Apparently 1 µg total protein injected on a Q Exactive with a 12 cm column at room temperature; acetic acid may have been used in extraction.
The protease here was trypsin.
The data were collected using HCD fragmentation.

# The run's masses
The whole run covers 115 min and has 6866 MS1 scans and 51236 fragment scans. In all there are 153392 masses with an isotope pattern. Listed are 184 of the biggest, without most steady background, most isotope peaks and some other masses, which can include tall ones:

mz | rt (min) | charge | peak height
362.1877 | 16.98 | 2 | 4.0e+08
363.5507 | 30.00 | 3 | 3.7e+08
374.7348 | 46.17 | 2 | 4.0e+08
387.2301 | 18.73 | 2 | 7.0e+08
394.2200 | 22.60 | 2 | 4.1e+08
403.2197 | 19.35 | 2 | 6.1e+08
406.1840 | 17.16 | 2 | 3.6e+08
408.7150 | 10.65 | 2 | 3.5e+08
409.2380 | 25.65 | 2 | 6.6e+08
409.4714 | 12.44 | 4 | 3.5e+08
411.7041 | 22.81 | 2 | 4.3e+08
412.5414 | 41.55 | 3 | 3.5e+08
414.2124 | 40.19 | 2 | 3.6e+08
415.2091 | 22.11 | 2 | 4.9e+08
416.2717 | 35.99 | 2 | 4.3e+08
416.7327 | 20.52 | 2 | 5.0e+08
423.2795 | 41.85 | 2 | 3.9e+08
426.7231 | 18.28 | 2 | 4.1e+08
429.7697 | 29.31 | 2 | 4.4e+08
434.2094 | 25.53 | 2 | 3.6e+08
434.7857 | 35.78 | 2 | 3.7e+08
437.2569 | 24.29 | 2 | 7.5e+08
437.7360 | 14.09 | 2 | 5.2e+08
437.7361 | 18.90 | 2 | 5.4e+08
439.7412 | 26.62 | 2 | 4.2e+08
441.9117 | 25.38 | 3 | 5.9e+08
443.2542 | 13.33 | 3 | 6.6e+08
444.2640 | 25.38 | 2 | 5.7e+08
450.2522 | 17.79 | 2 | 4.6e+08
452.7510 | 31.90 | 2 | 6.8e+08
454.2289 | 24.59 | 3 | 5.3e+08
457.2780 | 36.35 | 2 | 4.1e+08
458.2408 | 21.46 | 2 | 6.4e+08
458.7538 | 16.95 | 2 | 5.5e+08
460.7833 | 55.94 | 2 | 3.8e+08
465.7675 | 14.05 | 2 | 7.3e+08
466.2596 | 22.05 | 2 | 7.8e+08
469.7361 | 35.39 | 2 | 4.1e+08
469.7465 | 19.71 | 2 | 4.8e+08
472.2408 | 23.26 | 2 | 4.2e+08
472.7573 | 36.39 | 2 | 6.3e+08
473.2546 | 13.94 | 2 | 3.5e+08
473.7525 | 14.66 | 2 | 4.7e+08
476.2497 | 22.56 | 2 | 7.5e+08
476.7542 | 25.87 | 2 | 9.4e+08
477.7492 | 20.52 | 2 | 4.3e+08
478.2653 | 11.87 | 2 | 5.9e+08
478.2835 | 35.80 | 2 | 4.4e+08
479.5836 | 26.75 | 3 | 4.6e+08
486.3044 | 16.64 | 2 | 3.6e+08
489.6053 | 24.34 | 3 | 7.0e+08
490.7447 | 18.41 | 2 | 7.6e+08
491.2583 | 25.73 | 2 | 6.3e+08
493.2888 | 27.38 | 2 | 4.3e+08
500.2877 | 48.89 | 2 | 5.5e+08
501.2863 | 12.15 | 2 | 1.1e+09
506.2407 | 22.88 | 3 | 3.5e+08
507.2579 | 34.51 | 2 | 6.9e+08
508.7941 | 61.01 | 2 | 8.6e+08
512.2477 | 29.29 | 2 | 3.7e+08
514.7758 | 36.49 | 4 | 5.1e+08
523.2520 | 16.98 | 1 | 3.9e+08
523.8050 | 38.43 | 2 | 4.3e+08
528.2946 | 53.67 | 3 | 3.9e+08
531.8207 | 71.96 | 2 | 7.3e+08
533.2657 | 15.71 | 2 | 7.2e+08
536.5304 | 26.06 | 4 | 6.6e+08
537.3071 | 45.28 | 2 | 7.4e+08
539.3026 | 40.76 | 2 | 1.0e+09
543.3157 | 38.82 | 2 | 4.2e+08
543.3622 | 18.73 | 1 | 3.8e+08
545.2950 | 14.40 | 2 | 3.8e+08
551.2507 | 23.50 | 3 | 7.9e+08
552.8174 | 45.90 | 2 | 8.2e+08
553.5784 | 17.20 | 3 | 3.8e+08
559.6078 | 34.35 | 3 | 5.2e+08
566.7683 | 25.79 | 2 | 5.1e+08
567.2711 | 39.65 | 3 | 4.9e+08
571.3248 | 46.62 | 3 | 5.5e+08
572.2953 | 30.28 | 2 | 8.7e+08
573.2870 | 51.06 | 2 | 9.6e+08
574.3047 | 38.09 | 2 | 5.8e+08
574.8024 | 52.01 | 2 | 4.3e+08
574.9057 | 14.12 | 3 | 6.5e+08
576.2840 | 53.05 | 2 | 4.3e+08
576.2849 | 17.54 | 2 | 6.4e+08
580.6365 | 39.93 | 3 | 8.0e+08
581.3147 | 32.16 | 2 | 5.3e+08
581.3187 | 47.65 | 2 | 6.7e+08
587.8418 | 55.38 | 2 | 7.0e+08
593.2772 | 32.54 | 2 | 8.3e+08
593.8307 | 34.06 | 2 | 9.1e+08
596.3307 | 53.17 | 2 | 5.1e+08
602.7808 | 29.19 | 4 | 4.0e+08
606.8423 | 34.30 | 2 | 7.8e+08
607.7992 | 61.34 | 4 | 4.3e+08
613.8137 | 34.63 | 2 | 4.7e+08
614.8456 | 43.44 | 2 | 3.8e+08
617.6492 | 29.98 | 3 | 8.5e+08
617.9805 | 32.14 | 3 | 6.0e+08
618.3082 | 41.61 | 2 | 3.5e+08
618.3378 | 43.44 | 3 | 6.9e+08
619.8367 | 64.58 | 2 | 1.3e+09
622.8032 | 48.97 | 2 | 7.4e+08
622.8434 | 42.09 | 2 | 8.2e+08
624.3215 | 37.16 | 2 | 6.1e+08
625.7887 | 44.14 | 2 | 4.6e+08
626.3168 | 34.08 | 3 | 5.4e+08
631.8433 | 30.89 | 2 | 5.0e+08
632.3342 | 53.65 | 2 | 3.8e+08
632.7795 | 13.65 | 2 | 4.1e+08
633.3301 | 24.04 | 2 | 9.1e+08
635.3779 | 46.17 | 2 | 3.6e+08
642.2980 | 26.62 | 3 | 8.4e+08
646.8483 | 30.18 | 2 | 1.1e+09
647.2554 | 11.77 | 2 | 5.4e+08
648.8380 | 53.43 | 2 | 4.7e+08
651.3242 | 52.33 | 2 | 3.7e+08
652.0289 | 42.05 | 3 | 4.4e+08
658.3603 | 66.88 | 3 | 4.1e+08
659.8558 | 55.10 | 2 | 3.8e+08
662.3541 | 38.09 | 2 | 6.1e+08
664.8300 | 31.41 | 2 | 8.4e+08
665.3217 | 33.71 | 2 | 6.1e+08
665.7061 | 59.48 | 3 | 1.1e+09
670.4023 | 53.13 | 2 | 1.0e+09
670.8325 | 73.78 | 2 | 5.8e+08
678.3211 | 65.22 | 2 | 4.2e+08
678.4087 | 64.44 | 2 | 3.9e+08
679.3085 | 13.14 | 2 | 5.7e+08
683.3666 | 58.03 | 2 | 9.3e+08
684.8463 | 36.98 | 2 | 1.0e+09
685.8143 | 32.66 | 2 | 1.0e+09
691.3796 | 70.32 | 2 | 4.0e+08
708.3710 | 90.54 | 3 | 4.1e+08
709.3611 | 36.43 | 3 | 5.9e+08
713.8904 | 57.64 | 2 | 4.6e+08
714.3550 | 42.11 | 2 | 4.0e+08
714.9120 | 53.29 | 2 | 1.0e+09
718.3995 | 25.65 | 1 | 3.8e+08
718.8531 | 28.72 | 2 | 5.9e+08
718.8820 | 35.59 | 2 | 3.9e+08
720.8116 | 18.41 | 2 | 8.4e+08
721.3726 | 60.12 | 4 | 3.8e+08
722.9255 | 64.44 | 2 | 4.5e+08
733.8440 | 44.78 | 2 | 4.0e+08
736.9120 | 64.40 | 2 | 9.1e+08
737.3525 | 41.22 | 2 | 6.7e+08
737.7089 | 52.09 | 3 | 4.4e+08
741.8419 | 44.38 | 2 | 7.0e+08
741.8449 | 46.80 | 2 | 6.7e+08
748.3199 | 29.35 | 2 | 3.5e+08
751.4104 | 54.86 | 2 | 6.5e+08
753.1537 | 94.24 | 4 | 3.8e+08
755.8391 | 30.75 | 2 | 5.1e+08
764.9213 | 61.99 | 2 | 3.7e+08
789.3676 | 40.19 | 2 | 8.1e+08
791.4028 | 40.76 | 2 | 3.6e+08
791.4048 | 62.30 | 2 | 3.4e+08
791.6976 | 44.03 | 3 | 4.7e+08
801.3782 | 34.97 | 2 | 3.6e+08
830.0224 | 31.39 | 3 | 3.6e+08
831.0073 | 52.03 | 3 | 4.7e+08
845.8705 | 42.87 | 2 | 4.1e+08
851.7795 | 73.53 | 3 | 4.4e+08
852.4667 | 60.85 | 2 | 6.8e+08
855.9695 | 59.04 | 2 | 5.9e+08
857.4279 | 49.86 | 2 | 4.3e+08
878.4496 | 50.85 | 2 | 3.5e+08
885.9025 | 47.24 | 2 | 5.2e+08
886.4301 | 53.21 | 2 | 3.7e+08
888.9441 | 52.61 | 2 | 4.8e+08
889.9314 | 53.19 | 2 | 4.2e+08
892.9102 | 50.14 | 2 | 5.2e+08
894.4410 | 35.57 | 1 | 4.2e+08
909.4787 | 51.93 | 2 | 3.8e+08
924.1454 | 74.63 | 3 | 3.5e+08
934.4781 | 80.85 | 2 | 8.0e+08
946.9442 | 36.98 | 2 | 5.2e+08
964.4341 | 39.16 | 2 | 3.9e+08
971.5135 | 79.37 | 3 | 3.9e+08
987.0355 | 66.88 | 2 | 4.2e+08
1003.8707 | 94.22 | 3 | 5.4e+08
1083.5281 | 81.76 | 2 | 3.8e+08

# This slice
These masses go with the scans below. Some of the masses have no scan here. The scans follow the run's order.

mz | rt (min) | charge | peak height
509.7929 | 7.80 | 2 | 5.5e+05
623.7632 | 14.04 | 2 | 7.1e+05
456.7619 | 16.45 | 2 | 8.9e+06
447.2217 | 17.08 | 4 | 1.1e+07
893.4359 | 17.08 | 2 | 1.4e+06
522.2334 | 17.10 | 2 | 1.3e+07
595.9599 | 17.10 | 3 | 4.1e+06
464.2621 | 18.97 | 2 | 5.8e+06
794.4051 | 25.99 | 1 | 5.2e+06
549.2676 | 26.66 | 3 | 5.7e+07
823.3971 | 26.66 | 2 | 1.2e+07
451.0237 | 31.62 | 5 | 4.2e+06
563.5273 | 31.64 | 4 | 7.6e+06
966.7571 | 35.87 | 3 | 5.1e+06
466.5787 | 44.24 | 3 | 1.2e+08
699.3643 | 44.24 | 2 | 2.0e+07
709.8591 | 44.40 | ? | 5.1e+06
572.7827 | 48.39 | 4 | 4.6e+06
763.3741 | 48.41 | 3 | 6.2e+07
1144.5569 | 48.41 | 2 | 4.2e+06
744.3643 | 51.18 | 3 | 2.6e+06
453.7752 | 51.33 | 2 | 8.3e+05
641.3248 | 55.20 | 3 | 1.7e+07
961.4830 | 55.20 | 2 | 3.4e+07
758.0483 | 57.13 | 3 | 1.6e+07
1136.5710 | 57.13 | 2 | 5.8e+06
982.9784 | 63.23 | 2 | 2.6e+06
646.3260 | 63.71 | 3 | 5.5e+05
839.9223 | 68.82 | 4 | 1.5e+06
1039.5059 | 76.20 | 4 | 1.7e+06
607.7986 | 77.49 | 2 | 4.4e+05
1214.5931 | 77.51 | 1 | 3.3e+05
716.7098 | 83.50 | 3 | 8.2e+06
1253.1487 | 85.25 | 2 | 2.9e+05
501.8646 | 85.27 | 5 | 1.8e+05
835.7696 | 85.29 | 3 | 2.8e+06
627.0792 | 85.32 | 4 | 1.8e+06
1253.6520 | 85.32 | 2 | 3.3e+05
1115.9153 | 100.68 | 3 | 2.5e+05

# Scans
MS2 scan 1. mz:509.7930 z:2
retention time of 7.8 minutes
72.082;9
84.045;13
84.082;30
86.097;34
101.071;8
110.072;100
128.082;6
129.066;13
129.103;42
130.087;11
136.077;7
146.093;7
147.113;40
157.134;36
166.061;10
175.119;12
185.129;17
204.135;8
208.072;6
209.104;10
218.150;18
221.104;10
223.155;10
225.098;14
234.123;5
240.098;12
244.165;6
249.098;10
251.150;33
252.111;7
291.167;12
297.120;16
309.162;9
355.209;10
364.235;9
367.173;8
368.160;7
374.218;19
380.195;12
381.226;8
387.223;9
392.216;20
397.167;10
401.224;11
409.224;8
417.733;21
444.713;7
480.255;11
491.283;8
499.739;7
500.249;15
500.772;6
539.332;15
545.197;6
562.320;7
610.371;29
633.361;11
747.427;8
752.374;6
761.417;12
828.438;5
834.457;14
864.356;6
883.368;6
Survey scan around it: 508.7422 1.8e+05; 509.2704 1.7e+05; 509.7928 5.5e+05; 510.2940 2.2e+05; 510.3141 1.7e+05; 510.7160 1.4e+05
Proposed sequence: ALSHAAIHAK, 0.99
Peak labels: 84.082 K-NH3 immonium, 86.097 L/I immonium, 110.072 H immonium, 129.103 y1-H2O, 130.087 y1-NH3, 147.113 y1, 157.134 a2, 185.129 b2, 209.104 internal HA, 218.150 y2, 223.155 internal IH-CO, 225.098 internal SH, 244.165 a3, 251.150 internal IH, 355.209 y3, 367.173 internal SHAA, 374.218 y7++, 381.226 a4, 392.216 b8-H2O++, 401.224 b8++, 409.224 b4, 417.733 y8++, 480.255 b5, 539.332 y5, 610.371 y6, 747.427 y7, 834.457 y8

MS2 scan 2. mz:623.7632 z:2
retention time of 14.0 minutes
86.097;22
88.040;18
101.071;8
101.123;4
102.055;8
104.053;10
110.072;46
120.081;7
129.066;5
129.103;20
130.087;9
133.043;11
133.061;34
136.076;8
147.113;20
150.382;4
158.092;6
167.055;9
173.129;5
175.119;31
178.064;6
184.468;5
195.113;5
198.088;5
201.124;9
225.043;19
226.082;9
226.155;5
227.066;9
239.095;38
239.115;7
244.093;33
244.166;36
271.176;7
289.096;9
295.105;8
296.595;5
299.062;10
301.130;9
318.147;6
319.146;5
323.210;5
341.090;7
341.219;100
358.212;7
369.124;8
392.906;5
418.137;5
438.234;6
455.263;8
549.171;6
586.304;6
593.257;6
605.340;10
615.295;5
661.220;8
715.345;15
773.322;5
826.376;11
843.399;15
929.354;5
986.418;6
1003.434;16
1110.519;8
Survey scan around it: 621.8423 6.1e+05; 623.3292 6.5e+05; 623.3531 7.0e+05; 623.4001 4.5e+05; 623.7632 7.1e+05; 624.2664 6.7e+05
Proposed sequence: DQC(cam)QEMNPPK, 0.99
Peak labels: 88.040 a1, 101.071 Q immonium, 102.055 E immonium, 104.053 M immonium, 129.103 y1-H2O, 130.087 y1-NH3, 133.043 C(cam) immonium, 147.113 y1, 195.113 internal PP, 226.082 b2-H2O, 226.155 y2-H2O, 227.066 b2-NH3, 244.093 b2, 244.166 y2, 289.096 internal QC(cam), 323.210 y3-H2O, 341.219 y3, 418.137 internal C(cam)QE, 438.234 y4-NH3, 455.263 y4, 586.304 y5, 661.220 b5, 715.345 y6, 826.376 y7-NH3, 843.399 y7, 1003.434 y8

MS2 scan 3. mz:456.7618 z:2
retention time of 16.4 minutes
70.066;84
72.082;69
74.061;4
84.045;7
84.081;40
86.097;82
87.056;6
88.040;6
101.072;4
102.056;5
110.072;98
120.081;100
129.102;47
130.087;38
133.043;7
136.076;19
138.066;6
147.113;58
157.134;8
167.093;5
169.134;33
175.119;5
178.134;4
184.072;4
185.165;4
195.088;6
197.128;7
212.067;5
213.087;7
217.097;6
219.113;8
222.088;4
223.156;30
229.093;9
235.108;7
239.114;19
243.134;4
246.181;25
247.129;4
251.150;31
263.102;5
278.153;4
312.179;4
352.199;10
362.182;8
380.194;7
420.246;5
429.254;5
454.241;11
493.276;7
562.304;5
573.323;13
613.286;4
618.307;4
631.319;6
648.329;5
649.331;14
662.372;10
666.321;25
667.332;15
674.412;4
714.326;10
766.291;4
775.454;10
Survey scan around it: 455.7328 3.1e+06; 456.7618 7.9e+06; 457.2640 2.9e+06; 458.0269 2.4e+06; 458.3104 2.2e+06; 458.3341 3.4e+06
Proposed sequence: HLELSSVK, 0.99
Peak labels: 72.082 V immonium, 84.045 E-H2O immonium, 84.081 K-NH3 immonium, 86.097 L/I immonium, 102.056 E immonium, 110.072 H immonium, 129.102 y1-H2O, 130.087 y1-NH3, 147.113 y1, 223.156 a2, 243.134 internal LE, 246.181 y2, 251.150 b2, 352.199 a3, 362.182 b3-H2O, 380.194 b3, 420.246 y4, 493.276 b4, 562.304 b5-H2O, 649.331 b6-H2O, 662.372 y6, 775.454 y7

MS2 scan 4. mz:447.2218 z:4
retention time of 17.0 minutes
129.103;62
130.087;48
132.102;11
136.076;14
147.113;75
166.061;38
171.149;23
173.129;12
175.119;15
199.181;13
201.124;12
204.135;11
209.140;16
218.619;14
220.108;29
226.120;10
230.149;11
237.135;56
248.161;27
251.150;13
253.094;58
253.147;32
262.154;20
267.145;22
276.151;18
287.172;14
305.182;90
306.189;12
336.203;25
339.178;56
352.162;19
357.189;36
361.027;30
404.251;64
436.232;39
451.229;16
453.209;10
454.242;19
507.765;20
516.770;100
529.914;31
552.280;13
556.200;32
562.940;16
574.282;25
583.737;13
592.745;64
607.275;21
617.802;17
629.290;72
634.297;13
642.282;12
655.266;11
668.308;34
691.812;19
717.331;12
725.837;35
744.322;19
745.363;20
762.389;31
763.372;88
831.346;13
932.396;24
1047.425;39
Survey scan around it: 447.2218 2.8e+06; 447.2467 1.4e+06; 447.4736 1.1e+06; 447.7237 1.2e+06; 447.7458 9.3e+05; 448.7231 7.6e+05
Proposed sequence: VVHDTSDLRDEDVGTK, 0.99
Peak labels: 129.103 y1-H2O, 130.087 y1-NH3, 147.113 y1, 171.149 a2, 226.120 b4++, 230.149 y2-H2O, 248.161 y2, 287.172 y3-H2O, 305.182 y3, 336.203 b3, 352.162 internal VHD, 404.251 y4, 451.229 b4, 453.209 internal VHDT, 507.765 y9-H2O++, 516.770 y9++, 529.914 y14+++, 552.280 b5, 562.940 y15+++, 574.282 y10++, 617.802 y11++, 634.297 b11++, 691.812 b12++, 717.331 y13-NH3++, 725.837 y13++

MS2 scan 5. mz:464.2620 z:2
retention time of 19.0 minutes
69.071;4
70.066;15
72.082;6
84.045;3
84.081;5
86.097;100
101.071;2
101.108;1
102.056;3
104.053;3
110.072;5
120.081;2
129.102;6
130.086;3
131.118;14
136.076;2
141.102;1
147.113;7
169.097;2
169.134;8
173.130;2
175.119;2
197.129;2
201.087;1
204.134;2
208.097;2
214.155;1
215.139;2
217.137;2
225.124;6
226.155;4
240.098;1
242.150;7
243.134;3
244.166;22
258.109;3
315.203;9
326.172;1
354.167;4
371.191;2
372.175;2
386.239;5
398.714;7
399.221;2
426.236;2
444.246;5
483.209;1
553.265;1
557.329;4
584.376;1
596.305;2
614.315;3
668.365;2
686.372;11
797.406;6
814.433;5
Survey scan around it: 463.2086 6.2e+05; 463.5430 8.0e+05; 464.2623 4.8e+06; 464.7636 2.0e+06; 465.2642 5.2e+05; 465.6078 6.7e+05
Proposed sequence: IQELEAPK, 0.50; IQEIEAPK, 0.50
Mass alone cannot separate the I and L versions.
Peak labels for the leading candidate: 70.066 P immonium, 84.045 E-H2O immonium, 84.081 K-NH3 immonium, 86.097 L/I immonium, 101.071 Q immonium, 101.108 K immonium, 102.056 E immonium, 129.102 y1-H2O, 130.086 y1-NH3, 141.102 internal AP-CO, 147.113 y1, 169.097 internal AP, 201.087 internal EA, 214.155 a2, 215.139 internal EL-CO, 225.124 b2-NH3, 226.155 y2-H2O, 240.098 internal QE-H2O, 242.150 b2, 243.134 internal EL, 244.166 y2, 258.109 internal QE, 315.203 y3, 354.167 b3-NH3, 371.191 b3, 372.175 internal ELE, 398.714 y7-H2O++, 426.236 y4-H2O, 444.246 y4, 557.329 y5, 668.365 y6-H2O, 686.372 y6, 797.406 y7-NH3, 814.433 y7

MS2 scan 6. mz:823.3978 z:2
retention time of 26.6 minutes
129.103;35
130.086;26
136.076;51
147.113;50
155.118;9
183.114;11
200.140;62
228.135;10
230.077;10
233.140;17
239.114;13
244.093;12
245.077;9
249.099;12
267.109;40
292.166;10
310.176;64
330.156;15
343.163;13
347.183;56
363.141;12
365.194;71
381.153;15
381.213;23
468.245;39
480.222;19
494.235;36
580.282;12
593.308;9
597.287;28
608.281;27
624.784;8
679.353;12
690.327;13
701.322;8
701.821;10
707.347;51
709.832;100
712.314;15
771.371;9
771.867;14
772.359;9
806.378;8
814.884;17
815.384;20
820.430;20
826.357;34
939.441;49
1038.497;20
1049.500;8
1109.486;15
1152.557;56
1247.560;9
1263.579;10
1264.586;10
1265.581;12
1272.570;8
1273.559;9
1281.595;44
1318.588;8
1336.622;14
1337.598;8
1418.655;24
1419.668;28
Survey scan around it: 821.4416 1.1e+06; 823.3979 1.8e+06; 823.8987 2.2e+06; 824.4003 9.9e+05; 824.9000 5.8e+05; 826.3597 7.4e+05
Proposed sequence: NIHENVLNDESAYK, 0.99
Peak labels: 129.103 y1-H2O, 130.086 y1-NH3, 136.076 Y immonium, 147.113 y1, 200.140 a2, 228.135 b2, 230.077 internal ND, 239.114 internal HE-CO, 244.093 internal EN, 245.077 internal DE, 249.099 internal HE-H2O, 267.109 internal HE, 292.166 y2-H2O, 310.176 y2, 343.163 internal ENV, 347.183 b3-H2O, 363.141 internal HEN-H2O, 365.194 b3, 381.153 internal HEN, 381.213 y3, 468.245 y4, 480.222 internal HENV, 494.235 b4, 580.282 a5, 597.287 y5, 608.281 b5, 624.784 b11-NH3++, 679.353 a6, 701.322 y12-NH3++, 701.821 y12-NH3++ iso1, 707.347 b6, 709.832 y12++, 712.314 y6, 814.884 prec-NH3++, 815.384 prec-NH3++ iso1, 820.430 b7, 826.357 y7, 939.441 y8, 1049.500 b9, 1152.557 y10, 1247.560 b11-H2O, 1263.579 y11-H2O, 1264.586 y11-H2O iso1, 1265.581 b11, 1281.595 y11, 1336.622 b12, 1418.655 y12, 1419.668 y12 iso1

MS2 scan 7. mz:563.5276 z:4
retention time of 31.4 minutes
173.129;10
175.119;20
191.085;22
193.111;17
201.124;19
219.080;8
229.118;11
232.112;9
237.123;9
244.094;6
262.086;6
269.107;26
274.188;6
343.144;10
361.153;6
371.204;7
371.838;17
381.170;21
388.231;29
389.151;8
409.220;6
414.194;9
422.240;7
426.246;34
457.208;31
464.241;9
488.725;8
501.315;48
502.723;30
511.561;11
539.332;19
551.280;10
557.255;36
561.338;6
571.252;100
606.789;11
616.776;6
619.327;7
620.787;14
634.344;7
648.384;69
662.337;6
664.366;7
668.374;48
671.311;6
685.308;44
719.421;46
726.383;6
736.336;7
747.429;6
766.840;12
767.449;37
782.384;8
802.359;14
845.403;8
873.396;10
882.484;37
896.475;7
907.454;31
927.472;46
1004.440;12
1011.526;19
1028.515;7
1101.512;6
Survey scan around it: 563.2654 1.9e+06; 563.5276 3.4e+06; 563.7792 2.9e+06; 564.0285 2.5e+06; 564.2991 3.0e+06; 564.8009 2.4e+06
Proposed sequence: HMSHERPEHVEYAFLNVR, 0.99
Peak labels: 175.119 y1, 191.085 internal MS-CO, 201.124 internal VE-CO, 219.080 internal MS, 229.118 internal VE, 269.107 b2, 274.188 y2, 371.204 y3-NH3, 381.170 b9+++, 388.231 y3, 414.194 b10+++, 457.208 b11+++, 501.315 y4, 502.723 b8++, 511.561 b12+++, 571.252 b9++, 620.787 b10++, 648.384 y5, 685.308 b11++, 719.421 y6, 766.840 b12++, 802.359 b13++, 882.484 y7, 1004.440 b8, 1011.526 y8

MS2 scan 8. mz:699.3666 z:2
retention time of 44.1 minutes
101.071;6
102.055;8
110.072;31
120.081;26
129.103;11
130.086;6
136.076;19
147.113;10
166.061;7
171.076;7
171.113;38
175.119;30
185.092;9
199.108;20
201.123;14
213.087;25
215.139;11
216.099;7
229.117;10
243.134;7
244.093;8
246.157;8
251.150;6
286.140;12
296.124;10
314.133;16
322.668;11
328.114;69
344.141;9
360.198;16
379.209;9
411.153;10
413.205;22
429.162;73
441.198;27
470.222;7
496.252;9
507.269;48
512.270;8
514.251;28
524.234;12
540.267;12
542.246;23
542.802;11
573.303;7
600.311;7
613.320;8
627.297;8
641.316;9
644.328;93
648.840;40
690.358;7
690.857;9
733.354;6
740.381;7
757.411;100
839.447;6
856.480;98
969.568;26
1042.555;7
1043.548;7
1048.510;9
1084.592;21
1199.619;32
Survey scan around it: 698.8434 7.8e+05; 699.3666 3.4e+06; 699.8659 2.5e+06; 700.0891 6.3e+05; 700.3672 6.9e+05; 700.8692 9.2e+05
Proposed sequence: TPDDIVLHFNAR, 0.99
Peak labels: 110.072 H immonium, 120.081 F immonium, 171.113 a2, 175.119 y1, 185.092 internal PD-CO, 199.108 b2, 201.123 internal DI-CO, 213.087 internal PD, 229.117 internal DI, 246.157 y2, 251.150 internal LH, 286.140 a3, 296.124 b3-H2O, 314.133 b3, 328.114 internal PDD, 360.198 y3, 379.209 y6++, 411.153 b4-H2O, 429.162 b4, 441.198 internal PDDI, 507.269 y4, 514.251 a5, 524.234 b5-H2O, 540.267 internal PDDIV, 542.246 b5, 542.802 y9++, 600.311 y10++, 613.320 a6, 627.297 y5-NH3, 641.316 b6, 644.328 y5, 648.840 y11++, 690.358 prec-H2O++, 690.857 prec-H2O++ iso1, 740.381 y6-NH3, 757.411 y6, 839.447 y7-NH3, 856.480 y7, 969.568 y8, 1084.592 y9, 1199.619 y10

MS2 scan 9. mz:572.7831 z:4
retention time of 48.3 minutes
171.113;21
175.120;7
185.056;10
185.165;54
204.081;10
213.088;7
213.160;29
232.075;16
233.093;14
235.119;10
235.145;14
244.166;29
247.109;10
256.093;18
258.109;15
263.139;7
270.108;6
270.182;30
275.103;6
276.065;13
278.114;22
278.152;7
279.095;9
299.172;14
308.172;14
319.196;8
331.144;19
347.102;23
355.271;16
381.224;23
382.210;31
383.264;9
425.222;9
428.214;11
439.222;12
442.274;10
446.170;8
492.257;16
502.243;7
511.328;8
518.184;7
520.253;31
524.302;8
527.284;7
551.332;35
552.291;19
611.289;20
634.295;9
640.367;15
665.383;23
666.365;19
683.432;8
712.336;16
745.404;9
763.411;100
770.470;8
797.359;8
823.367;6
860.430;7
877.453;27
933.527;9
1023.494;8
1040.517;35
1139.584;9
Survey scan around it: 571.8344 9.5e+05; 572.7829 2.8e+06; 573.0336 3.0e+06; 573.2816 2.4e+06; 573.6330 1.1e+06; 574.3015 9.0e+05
Proposed sequence: VIGIQEYDC(cam)AVYNPDGIHPK, 0.99
Peak labels: 171.113 internal IG, 185.165 a2, 204.081 internal C(cam)A-CO, 213.088 internal PD, 213.160 b2, 232.075 internal C(cam)A, 235.119 internal HP, 235.145 internal VY-CO, 244.166 y2, 258.109 internal QE, 263.139 internal VY, 270.108 internal PDG, 270.182 b3, 276.065 internal DC(cam), 278.114 internal YN, 299.172 internal GIQ, 308.172 internal GIH, 331.144 internal C(cam)AV, 347.102 internal DC(cam)A, 355.271 a4, 381.224 y3, 382.210 y7++, 383.264 b4, 428.214 internal GIQE, 446.170 internal DC(cam)AV, 511.328 b5, 520.253 internal PDGIH, 551.332 y5, 640.367 b6, 666.365 y6, 745.404 y7-H2O, 763.411 y7, 860.430 y8-NH3, 877.453 y8, 1023.494 y9-NH3, 1040.517 y9, 1139.584 y10

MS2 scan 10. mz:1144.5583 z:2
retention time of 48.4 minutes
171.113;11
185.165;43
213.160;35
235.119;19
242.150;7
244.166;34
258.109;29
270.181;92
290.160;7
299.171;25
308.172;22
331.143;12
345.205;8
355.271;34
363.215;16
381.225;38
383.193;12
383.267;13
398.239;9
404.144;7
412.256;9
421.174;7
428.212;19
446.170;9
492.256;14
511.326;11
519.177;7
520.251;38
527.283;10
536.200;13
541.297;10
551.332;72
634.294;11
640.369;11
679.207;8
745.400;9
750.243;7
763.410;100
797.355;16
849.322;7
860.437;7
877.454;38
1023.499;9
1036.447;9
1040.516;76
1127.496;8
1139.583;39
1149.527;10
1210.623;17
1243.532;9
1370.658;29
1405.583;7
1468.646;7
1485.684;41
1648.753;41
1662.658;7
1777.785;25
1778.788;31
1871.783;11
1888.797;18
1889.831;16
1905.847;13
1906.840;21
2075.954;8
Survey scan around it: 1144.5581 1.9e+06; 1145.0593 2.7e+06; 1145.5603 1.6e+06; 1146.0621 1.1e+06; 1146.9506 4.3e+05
Same neutral mass as scan 9, at another charge and at about the same time. Shared peaks include scan 9's b6, y2, y3, y5, y7, y8, y9 and y10.
Proposed sequence: VIGIQEYDC(cam)AVYNPDGIHPK, 0.99
Peak labels: 171.113 internal IG, 185.165 a2, 213.160 b2, 235.119 internal HP, 242.150 internal IQ, 244.166 y2, 258.109 internal QE, 270.181 b3, 299.171 internal GIQ, 308.172 internal GIH, 331.143 internal C(cam)AV, 355.271 a4, 363.215 y3-H2O, 381.225 y3, 383.193 internal PDGI, 383.267 b4, 412.256 internal IGIQ, 421.174 internal QEY, 428.212 internal GIQE, 446.170 internal DC(cam)AV, 511.326 b5, 520.251 internal PDGIH, 536.200 internal QEYD, 551.332 y5, 640.369 b6, 745.400 y7-H2O, 763.410 y7, 877.454 y8, 1023.499 y9-NH3, 1040.516 y9, 1139.583 y10, 1149.527 b10, 1210.623 y11, 1370.658 y12, 1468.646 y13-NH3, 1485.684 y13, 1648.753 y14, 1777.785 y15, 1778.788 y15 iso1, 1905.847 y16, 1906.840 y16 iso1, 2075.954 y18

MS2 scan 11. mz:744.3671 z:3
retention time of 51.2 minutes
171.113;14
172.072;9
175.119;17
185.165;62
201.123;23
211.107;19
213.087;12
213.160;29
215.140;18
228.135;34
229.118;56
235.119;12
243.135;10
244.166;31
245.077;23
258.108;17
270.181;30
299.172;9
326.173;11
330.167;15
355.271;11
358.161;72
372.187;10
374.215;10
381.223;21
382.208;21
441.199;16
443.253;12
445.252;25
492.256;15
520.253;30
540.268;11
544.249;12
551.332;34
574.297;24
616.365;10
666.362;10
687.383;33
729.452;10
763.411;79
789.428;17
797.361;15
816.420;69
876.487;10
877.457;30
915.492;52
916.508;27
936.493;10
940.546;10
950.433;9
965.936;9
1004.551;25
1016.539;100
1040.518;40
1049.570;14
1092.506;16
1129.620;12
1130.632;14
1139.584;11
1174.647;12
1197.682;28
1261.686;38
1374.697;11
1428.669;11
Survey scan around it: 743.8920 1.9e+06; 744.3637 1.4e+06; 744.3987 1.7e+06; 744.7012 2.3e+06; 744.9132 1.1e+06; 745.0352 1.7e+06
Relative to scan 10, this peptide measures about 57.02 Da lighter. Shared peaks include scan 10's b3, y2, y3, y5, y7, y8, y9 and y10. Shifted by that mass: that scan's b10 to 1092.506, y13 to 1428.669.
Proposed sequence: VIGIQEYDCAVYNPDGIHPK, 0.99
Peak labels: 185.165 a2, 213.160 b2, 244.166 y2, 270.181 b3, 299.172 internal GIQ, 381.223 y3, 382.208 y7++, 520.253 internal PDGIH, 551.332 y5, 666.362 y6, 763.411 y7, 877.457 y8, 1040.518 y9, 1092.506 b10, 1139.584 y10, 1428.669 y13

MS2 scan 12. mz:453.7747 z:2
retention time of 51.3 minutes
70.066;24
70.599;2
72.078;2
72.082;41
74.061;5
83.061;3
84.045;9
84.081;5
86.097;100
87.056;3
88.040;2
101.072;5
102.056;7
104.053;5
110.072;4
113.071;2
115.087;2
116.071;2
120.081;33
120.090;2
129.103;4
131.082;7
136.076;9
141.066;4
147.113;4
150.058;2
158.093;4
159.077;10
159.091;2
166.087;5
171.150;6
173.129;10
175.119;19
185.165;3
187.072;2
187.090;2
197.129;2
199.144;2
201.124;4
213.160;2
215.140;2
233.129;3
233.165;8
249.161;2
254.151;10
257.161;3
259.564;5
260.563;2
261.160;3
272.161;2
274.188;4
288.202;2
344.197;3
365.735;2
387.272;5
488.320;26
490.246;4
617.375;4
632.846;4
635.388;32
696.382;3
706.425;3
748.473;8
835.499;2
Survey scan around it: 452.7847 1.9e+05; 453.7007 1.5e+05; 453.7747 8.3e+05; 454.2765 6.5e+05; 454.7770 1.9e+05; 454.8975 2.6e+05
Proposed sequence: ASLFTLVR, 0.99
Peak labels: 72.082 V immonium, 74.061 T immonium, 86.097 L/I immonium, 120.081 F immonium, 131.082 a2, 141.066 b2-H2O, 158.093 y1-NH3, 159.077 b2, 173.129 internal SL-CO, 175.119 y1, 185.165 internal LV-CO, 197.129 internal TL-H2O, 201.124 internal SL, 213.160 internal LV, 215.140 internal TL, 233.165 internal LF-CO, 254.151 b3-H2O, 257.161 y2-NH3, 261.160 internal LF, 272.161 b3, 274.188 y2, 365.735 y6-H2O++, 387.272 y3, 488.320 y4, 617.375 y5-H2O, 635.388 y5, 748.473 y6, 835.499 y7

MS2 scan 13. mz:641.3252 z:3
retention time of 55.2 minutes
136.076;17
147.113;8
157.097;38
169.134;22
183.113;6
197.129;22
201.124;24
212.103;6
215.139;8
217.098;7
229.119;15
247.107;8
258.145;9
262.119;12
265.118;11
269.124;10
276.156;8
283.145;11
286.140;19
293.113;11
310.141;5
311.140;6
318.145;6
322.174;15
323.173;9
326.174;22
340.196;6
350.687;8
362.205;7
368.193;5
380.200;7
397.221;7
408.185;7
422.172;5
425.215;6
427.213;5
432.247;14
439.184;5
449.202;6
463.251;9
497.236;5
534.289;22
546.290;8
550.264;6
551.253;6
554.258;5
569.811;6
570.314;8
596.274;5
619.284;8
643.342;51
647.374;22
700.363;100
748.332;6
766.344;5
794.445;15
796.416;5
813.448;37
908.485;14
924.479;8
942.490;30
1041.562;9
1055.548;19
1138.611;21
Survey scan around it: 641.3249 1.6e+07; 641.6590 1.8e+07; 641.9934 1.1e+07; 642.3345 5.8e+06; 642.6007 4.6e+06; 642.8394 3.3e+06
Proposed sequence: GVEYFSTPVELGPNGVEK, 0.99
Peak labels: 136.076 Y immonium, 147.113 y1, 157.097 b2, 169.134 internal PV-CO, 197.129 internal PV, 201.124 internal VE-CO, 212.103 internal PN, 229.119 internal VE, 258.145 a3, 265.118 internal EY-CO, 269.124 internal GPN, 276.156 y2, 283.145 internal YF-CO, 286.140 b3, 293.113 internal EY, 311.140 internal YF, 322.174 y6++, 326.174 internal PVE, 350.687 y7++, 368.193 internal PNGV, 432.247 y4, 449.202 b4, 497.236 internal PNGVE, 546.290 y5, 569.811 y11++, 570.314 y11++ iso1, 596.274 b5, 643.342 y6, 700.363 y7, 766.344 b7-H2O, 796.416 y8-NH3, 813.448 y8, 924.479 y9-H2O, 942.490 y9, 1041.562 y10, 1138.611 y11

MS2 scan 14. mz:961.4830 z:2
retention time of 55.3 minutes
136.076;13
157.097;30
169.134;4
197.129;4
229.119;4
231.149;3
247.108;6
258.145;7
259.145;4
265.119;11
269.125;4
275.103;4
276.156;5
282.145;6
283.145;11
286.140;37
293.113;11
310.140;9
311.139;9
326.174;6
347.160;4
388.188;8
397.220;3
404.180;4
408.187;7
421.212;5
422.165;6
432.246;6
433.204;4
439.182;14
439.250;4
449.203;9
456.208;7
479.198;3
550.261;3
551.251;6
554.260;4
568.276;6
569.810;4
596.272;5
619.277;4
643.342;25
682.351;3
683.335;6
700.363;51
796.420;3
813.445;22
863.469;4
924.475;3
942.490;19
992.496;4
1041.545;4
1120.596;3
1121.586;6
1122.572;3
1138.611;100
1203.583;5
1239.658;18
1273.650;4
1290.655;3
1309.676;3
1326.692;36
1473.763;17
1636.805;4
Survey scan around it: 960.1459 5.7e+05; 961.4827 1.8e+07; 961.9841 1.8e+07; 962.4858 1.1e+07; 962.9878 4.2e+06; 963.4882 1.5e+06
Same neutral mass as scan 13, in a different charge state and at about the same time. Recurring here: that scan's y2, y4, y6, y7, y8, y9, y11 and y11++.
Proposed sequence: GVEYFSTPVELGPNGVEK, 0.99
Peak labels: 136.076 Y immonium, 157.097 b2, 169.134 internal PV-CO, 197.129 internal PV, 229.119 internal VE, 258.145 a3, 265.119 internal EY-CO, 269.125 internal GPN, 275.103 internal EY-H2O, 276.156 y2, 283.145 internal YF-CO, 286.140 b3, 293.113 internal EY, 311.139 internal YF, 326.174 internal PVE, 432.246 y4, 449.203 b4, 568.276 a5, 569.810 y11++, 596.272 b5, 643.342 y6, 682.351 y7-H2O, 683.335 y7-NH3, 700.363 y7, 796.420 y8-NH3, 813.445 y8, 924.475 y9-H2O, 942.490 y9, 1120.596 y11-H2O, 1121.586 y11-NH3, 1138.611 y11, 1239.658 y12, 1309.676 y13-NH3, 1326.692 y13, 1473.763 y14

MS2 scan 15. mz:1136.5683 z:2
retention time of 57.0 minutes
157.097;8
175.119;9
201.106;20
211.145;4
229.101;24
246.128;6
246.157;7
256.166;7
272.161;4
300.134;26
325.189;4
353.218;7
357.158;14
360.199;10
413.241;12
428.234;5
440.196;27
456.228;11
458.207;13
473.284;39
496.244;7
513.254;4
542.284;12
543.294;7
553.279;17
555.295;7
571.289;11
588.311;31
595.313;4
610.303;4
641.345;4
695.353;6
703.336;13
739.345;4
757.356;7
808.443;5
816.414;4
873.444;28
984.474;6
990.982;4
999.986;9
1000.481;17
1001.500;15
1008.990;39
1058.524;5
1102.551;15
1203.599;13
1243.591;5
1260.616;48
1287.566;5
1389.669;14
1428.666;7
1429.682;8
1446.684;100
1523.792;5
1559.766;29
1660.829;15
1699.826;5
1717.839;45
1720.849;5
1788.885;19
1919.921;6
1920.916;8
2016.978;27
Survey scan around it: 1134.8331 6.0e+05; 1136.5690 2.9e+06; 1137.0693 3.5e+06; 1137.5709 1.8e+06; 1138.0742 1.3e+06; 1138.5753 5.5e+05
Proposed sequence: GVVPMAGTIGEGTTQGLDDLNAR, 0.99
Peak labels: 157.097 b2, 175.119 y1, 201.106 internal PM-CO, 229.101 internal PM, 246.157 y2, 256.166 b3, 272.161 internal GTI, 353.218 b4, 357.158 internal PMAG, 360.199 y3, 458.207 internal PMAGT, 473.284 y4, 555.295 b6, 571.289 y5-NH3, 588.311 y5, 695.353 b8-H2O, 703.336 y6, 808.443 b9-H2O, 816.414 y7, 873.444 y8, 984.474 y9-NH3, 999.986 y20-H2O++, 1000.481 y20-NH3++, 1001.500 y9, 1008.990 y20++, 1058.524 y21++, 1102.551 y10, 1203.599 y11, 1243.591 y12-NH3, 1260.616 y12, 1389.669 y13, 1428.666 y14-H2O, 1446.684 y14, 1559.766 y15, 1660.829 y16, 1699.826 y17-H2O, 1717.839 y17, 1788.885 y18, 1919.921 y19, 1920.916 y19 iso1, 2016.978 y20

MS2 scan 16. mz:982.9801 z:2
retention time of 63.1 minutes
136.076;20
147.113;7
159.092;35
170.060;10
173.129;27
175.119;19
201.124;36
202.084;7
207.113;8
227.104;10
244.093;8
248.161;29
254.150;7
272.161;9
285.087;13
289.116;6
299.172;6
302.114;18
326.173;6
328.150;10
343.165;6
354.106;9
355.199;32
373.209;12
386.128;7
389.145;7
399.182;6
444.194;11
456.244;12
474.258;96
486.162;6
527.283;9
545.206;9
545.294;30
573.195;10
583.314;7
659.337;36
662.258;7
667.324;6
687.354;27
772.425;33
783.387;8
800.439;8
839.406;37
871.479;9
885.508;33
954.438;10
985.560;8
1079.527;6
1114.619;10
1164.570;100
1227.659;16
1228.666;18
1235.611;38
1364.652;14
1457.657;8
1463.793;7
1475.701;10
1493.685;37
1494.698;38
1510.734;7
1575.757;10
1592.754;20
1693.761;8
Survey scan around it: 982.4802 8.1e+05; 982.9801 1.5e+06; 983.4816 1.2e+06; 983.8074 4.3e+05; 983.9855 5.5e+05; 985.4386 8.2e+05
Proposed sequence: SLATVEEAPIDWSYVER, 0.90; WDSNSFNEVLLNAPETK at M+1, 0.05
The evidence is split between these peptides.
Peak labels for the leading candidate: 136.076 Y immonium, 159.092 W immonium, 173.129 a2, 175.119 y1, 201.124 b2, 254.150 b3-H2O, 272.161 b3, 302.114 internal DW, 326.173 internal PID, 355.199 b4-H2O, 373.209 b4, 389.145 internal DWS, 583.314 b6-H2O, 783.387 b8-H2O, 839.406 y6, 954.438 y7, 1164.570 y9, 1235.611 y10, 1364.652 y11, 1493.685 y12, 1494.698 y12 iso1, 1592.754 y13

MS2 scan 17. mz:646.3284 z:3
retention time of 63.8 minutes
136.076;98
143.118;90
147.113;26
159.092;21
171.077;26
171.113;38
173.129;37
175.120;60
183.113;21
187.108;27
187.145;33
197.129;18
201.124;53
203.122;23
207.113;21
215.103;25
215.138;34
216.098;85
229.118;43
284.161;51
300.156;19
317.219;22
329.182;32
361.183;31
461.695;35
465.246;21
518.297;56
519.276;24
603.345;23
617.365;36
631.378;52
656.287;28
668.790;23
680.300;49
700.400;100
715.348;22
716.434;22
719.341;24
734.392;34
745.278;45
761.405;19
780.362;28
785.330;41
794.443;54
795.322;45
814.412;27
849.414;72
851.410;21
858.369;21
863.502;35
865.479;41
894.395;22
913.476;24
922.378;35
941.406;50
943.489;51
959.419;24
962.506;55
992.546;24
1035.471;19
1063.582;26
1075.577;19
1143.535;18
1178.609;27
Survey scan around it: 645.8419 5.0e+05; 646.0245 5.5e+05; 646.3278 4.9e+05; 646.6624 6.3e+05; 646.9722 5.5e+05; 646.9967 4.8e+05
Proposed sequence: TDFDHEITIAYLSNGLK, 0.99
Peak labels: 136.076 Y immonium, 147.113 y1, 317.219 y3, 518.297 y5, 631.378 y6, 745.278 b6, 794.443 y7, 858.369 b7, 865.479 y8, 941.406 b8-H2O, 959.419 b8, 1143.535 b10
Apparently also in the isolation window: GLETTVDWLHEYAC(cam)SR, 3+, precursor 646.30. Ions: 171.113 b2, 175.120 y1, 300.156 b3, 656.287 y5, 785.330 y6, 1035.471 y8

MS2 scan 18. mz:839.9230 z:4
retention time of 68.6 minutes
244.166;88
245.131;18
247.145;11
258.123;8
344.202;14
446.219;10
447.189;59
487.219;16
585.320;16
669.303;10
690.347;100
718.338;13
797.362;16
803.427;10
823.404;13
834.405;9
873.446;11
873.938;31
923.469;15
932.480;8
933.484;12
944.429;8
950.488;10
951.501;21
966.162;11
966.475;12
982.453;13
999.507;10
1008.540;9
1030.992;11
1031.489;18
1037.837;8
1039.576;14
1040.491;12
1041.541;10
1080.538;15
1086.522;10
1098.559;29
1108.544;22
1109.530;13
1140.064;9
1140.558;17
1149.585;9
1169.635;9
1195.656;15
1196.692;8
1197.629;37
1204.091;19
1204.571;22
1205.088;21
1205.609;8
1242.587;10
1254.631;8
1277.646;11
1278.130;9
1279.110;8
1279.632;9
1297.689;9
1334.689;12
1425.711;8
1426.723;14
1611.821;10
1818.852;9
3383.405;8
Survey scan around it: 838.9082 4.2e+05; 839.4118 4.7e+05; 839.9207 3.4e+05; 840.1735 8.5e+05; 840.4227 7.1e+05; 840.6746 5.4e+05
Proposed sequence: FVTQLHSLDGVVEGQPSHFEAQFIPFSDPK, 0.99
Peak labels: 244.166 y2, 245.131 internal PF, 247.145 b2, 446.219 y4, 447.189 internal PFSD, 669.303 internal PSHFEA, 690.347 y6, 803.427 y7, 873.938 y15++, 932.480 y8-H2O, 933.484 y8-NH3, 950.488 y8, 966.475 b18++, 1030.992 y18++, 1031.489 b19-NH3++, 1041.541 b9, 1080.538 y19++, 1098.559 b10, 1140.064 b21++, 1140.558 b21++ iso1, 1149.585 y10, 1169.635 a11, 1197.629 b11, 1204.091 b22++, 1277.646 b23++, 1425.711 b13, 1426.723 b13 iso1

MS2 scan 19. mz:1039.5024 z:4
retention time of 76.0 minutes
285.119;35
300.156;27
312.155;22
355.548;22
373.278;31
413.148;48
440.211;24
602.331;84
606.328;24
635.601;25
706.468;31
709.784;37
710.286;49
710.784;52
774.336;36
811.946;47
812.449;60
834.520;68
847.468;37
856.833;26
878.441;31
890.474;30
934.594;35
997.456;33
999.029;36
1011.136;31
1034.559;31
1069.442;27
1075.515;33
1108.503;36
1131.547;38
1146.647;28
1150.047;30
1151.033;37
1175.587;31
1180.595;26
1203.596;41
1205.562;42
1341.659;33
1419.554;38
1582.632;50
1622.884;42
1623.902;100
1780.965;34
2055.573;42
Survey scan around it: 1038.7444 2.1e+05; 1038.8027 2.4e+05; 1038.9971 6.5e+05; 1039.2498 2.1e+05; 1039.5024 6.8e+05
Proposed sequence: C(cam)DETHTPIDGYEYIVYEASQSAPVDGASYVGAPHVIIK at M+3, 0.40; C(cam)DETHTPIDGYEYIVYEASQ(deam)SAPVDGASYVGAPHVIIK at M+2, 0.15
The 1 Da shift has two readings: isotope or deamidation.
Peak labels for the leading candidate: 312.155 internal PVD, 373.278 y3, 706.468 y6, 709.784 b12++, 710.286 b12++ iso1, 710.784 b12++ iso2, 811.946 y16++, 812.449 y16++ iso1, 834.520 y8, 847.468 y17++, 1069.442 b9, 1622.884 y16, 1780.965 y18

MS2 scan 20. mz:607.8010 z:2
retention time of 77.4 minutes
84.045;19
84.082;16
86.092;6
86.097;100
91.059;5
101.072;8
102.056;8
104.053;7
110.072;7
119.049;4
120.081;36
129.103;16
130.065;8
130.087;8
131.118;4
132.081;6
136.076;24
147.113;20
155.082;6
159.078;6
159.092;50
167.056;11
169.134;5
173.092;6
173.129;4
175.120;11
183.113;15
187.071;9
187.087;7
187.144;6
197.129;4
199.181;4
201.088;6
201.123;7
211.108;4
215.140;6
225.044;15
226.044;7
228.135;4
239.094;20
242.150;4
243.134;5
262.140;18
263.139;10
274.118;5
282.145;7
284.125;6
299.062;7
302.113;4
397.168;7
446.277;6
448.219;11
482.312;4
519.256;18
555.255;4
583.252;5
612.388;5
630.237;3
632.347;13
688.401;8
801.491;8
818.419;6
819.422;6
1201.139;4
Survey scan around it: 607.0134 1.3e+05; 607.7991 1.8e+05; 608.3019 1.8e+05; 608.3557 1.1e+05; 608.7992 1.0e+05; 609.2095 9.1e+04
Proposed sequence: (pyro)-QVADWLAWDK, 0.90
Peak labels: 84.045 a1, 84.082 K-NH3 immonium, 86.097 L/I immonium, 101.072 Q immonium, 129.103 y1-H2O, 130.087 y1-NH3, 147.113 y1, 159.078 internal AD-CO, 159.092 W immonium, 183.113 a2, 187.071 internal AD, 211.108 b2, 262.140 y2, 274.118 internal DW-CO, 282.145 b3, 302.113 internal DW, 397.168 b4, 448.219 y3, 519.256 y4, 555.255 a5, 583.252 b5, 632.347 y5, 818.419 y6, 819.422 y6 iso1

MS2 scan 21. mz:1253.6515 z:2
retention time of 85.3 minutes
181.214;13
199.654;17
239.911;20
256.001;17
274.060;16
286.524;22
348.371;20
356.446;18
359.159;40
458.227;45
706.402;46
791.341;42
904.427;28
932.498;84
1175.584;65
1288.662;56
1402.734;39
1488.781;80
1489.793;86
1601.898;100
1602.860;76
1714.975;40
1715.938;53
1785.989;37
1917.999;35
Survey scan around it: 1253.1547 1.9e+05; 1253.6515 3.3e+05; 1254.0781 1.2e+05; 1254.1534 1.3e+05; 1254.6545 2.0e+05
Proposed sequence: TEQVMMALLSLINEPEPSHPIR at M+1, 0.90
Peak labels: 359.159 b3, 458.227 b4, 706.402 y6, 791.341 b7, 904.427 b8, 932.498 y8, 1175.584 y10, 1288.662 y11, 1488.781 y13, 1489.793 y13 iso1, 1714.975 y15, 1785.989 y16

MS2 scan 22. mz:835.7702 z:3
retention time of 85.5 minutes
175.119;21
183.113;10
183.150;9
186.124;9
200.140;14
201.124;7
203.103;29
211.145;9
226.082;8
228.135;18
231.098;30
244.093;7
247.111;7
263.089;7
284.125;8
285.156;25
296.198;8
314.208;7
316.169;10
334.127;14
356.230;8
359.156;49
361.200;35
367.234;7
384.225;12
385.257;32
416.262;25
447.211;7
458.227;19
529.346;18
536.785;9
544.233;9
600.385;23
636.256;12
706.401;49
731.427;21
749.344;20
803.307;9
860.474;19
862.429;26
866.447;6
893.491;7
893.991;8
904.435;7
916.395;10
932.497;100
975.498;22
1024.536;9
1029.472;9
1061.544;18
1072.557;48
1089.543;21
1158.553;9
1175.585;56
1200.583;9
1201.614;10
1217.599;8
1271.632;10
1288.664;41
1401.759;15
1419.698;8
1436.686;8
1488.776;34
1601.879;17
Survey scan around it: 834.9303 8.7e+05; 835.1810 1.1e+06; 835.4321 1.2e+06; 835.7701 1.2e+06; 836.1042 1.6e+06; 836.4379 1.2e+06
Proposed sequence: TEQVMMALLSLINEPEPSHPIR, 0.99
Peak labels: 175.119 y1, 183.113 internal LS-H2O, 183.150 internal PI-CO, 200.140 internal QV-CO, 201.124 internal LS, 203.103 a2, 211.145 internal PI, 226.082 internal NE-H2O, 228.135 internal QV, 231.098 b2, 244.093 internal NE, 263.089 internal MM, 296.198 internal LLS-H2O, 314.208 internal LLS, 316.169 internal MAL, 334.127 internal MMA, 359.156 b3, 385.257 y3, 447.211 internal MMAL, 458.227 b4, 706.401 y6, 893.491 y16++, 893.991 y16++ iso1, 904.435 b8, 932.497 y8, 1024.536 y18++, 1061.544 y9, 1158.553 y10-NH3, 1175.585 y10, 1200.583 b11-NH3, 1271.632 y11-NH3, 1288.664 y11, 1401.759 y12, 1488.776 y13, 1601.879 y14
Apparently also in the isolation window: IMDC(cam)PADLIYNEPLLIC(cam)DWR, 3+, precursor 836.40. Ions: 361.200 y2, 636.256 y4, 749.344 y5, 803.307 b7, 862.429 y6, 916.395 b8, 1029.472 b9, 1072.557 y8, 1201.614 y9

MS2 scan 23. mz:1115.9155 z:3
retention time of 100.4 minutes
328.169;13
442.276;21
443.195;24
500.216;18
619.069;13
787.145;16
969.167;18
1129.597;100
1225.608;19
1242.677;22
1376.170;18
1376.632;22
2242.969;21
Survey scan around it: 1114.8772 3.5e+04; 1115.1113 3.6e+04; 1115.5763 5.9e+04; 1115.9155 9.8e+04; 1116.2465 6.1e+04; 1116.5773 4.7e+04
Proposed sequence: MLVMSDVQEPFVPMVDGLLLPYNEALPGLR at M+2, 0.60
Peak labels: 328.169 internal VPM, 442.276 y4, 443.195 internal PMVD, 500.216 internal PMVDG, 1129.597 y10, 1242.677 y11, 1376.632 b12

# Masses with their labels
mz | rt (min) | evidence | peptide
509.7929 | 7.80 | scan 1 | ALSHAAIHAK
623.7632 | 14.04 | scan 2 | DQC(cam)QEMNPPK
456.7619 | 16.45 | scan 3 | HLELSSVK
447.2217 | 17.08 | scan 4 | VVHDTSDLRDEDVGTK
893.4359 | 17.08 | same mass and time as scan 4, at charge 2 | VVHDTSDLRDEDVGTK
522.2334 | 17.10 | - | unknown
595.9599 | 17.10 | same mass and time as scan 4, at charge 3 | VVHDTSDLRDEDVGTK
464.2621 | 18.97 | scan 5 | IQELEAPK (I or L uncertain)
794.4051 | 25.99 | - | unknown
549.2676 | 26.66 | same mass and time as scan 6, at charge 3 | NIHENVLNDESAYK
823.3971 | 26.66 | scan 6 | NIHENVLNDESAYK
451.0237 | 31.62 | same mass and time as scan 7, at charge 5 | HMSHERPEHVEYAFLNVR
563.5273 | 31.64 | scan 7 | HMSHERPEHVEYAFLNVR
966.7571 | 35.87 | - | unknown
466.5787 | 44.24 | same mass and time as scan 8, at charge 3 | TPDDIVLHFNAR
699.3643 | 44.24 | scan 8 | TPDDIVLHFNAR
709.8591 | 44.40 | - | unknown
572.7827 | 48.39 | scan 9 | VIGIQEYDC(cam)AVYNPDGIHPK
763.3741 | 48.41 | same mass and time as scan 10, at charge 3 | VIGIQEYDC(cam)AVYNPDGIHPK
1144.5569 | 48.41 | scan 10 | VIGIQEYDC(cam)AVYNPDGIHPK
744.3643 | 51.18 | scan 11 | VIGIQEYDCAVYNPDGIHPK
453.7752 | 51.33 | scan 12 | ASLFTLVR
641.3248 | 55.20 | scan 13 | GVEYFSTPVELGPNGVEK
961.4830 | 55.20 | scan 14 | GVEYFSTPVELGPNGVEK
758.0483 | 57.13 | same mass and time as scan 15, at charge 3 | GVVPMAGTIGEGTTQGLDDLNAR
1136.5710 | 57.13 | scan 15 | GVVPMAGTIGEGTTQGLDDLNAR
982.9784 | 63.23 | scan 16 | SLATVEEAPIDWSYVER
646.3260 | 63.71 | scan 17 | TDFDHEITIAYLSNGLK
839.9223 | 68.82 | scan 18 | FVTQLHSLDGVVEGQPSHFEAQFIPFSDPK
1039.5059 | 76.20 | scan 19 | C(cam)DETHTPIDGYEYIVYEASQSAPVDGASYVGAPHVIIK at M+3 (only a guess)
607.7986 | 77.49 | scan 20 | (pyro)-QVADWLAWDK
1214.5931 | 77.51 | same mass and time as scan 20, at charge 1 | (pyro)-QVADWLAWDK
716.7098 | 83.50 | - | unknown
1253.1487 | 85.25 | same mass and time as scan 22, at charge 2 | TEQVMMALLSLINEPEPSHPIR
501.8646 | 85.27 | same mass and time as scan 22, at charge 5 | TEQVMMALLSLINEPEPSHPIR
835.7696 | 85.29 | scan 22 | TEQVMMALLSLINEPEPSHPIR
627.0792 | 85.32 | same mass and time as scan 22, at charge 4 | TEQVMMALLSLINEPEPSHPIR
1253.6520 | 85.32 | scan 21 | TEQVMMALLSLINEPEPSHPIR at M+1
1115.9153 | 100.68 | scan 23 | MLVMSDVQEPFVPMVDGLLLPYNEALPGLR at M+2 (uncertain)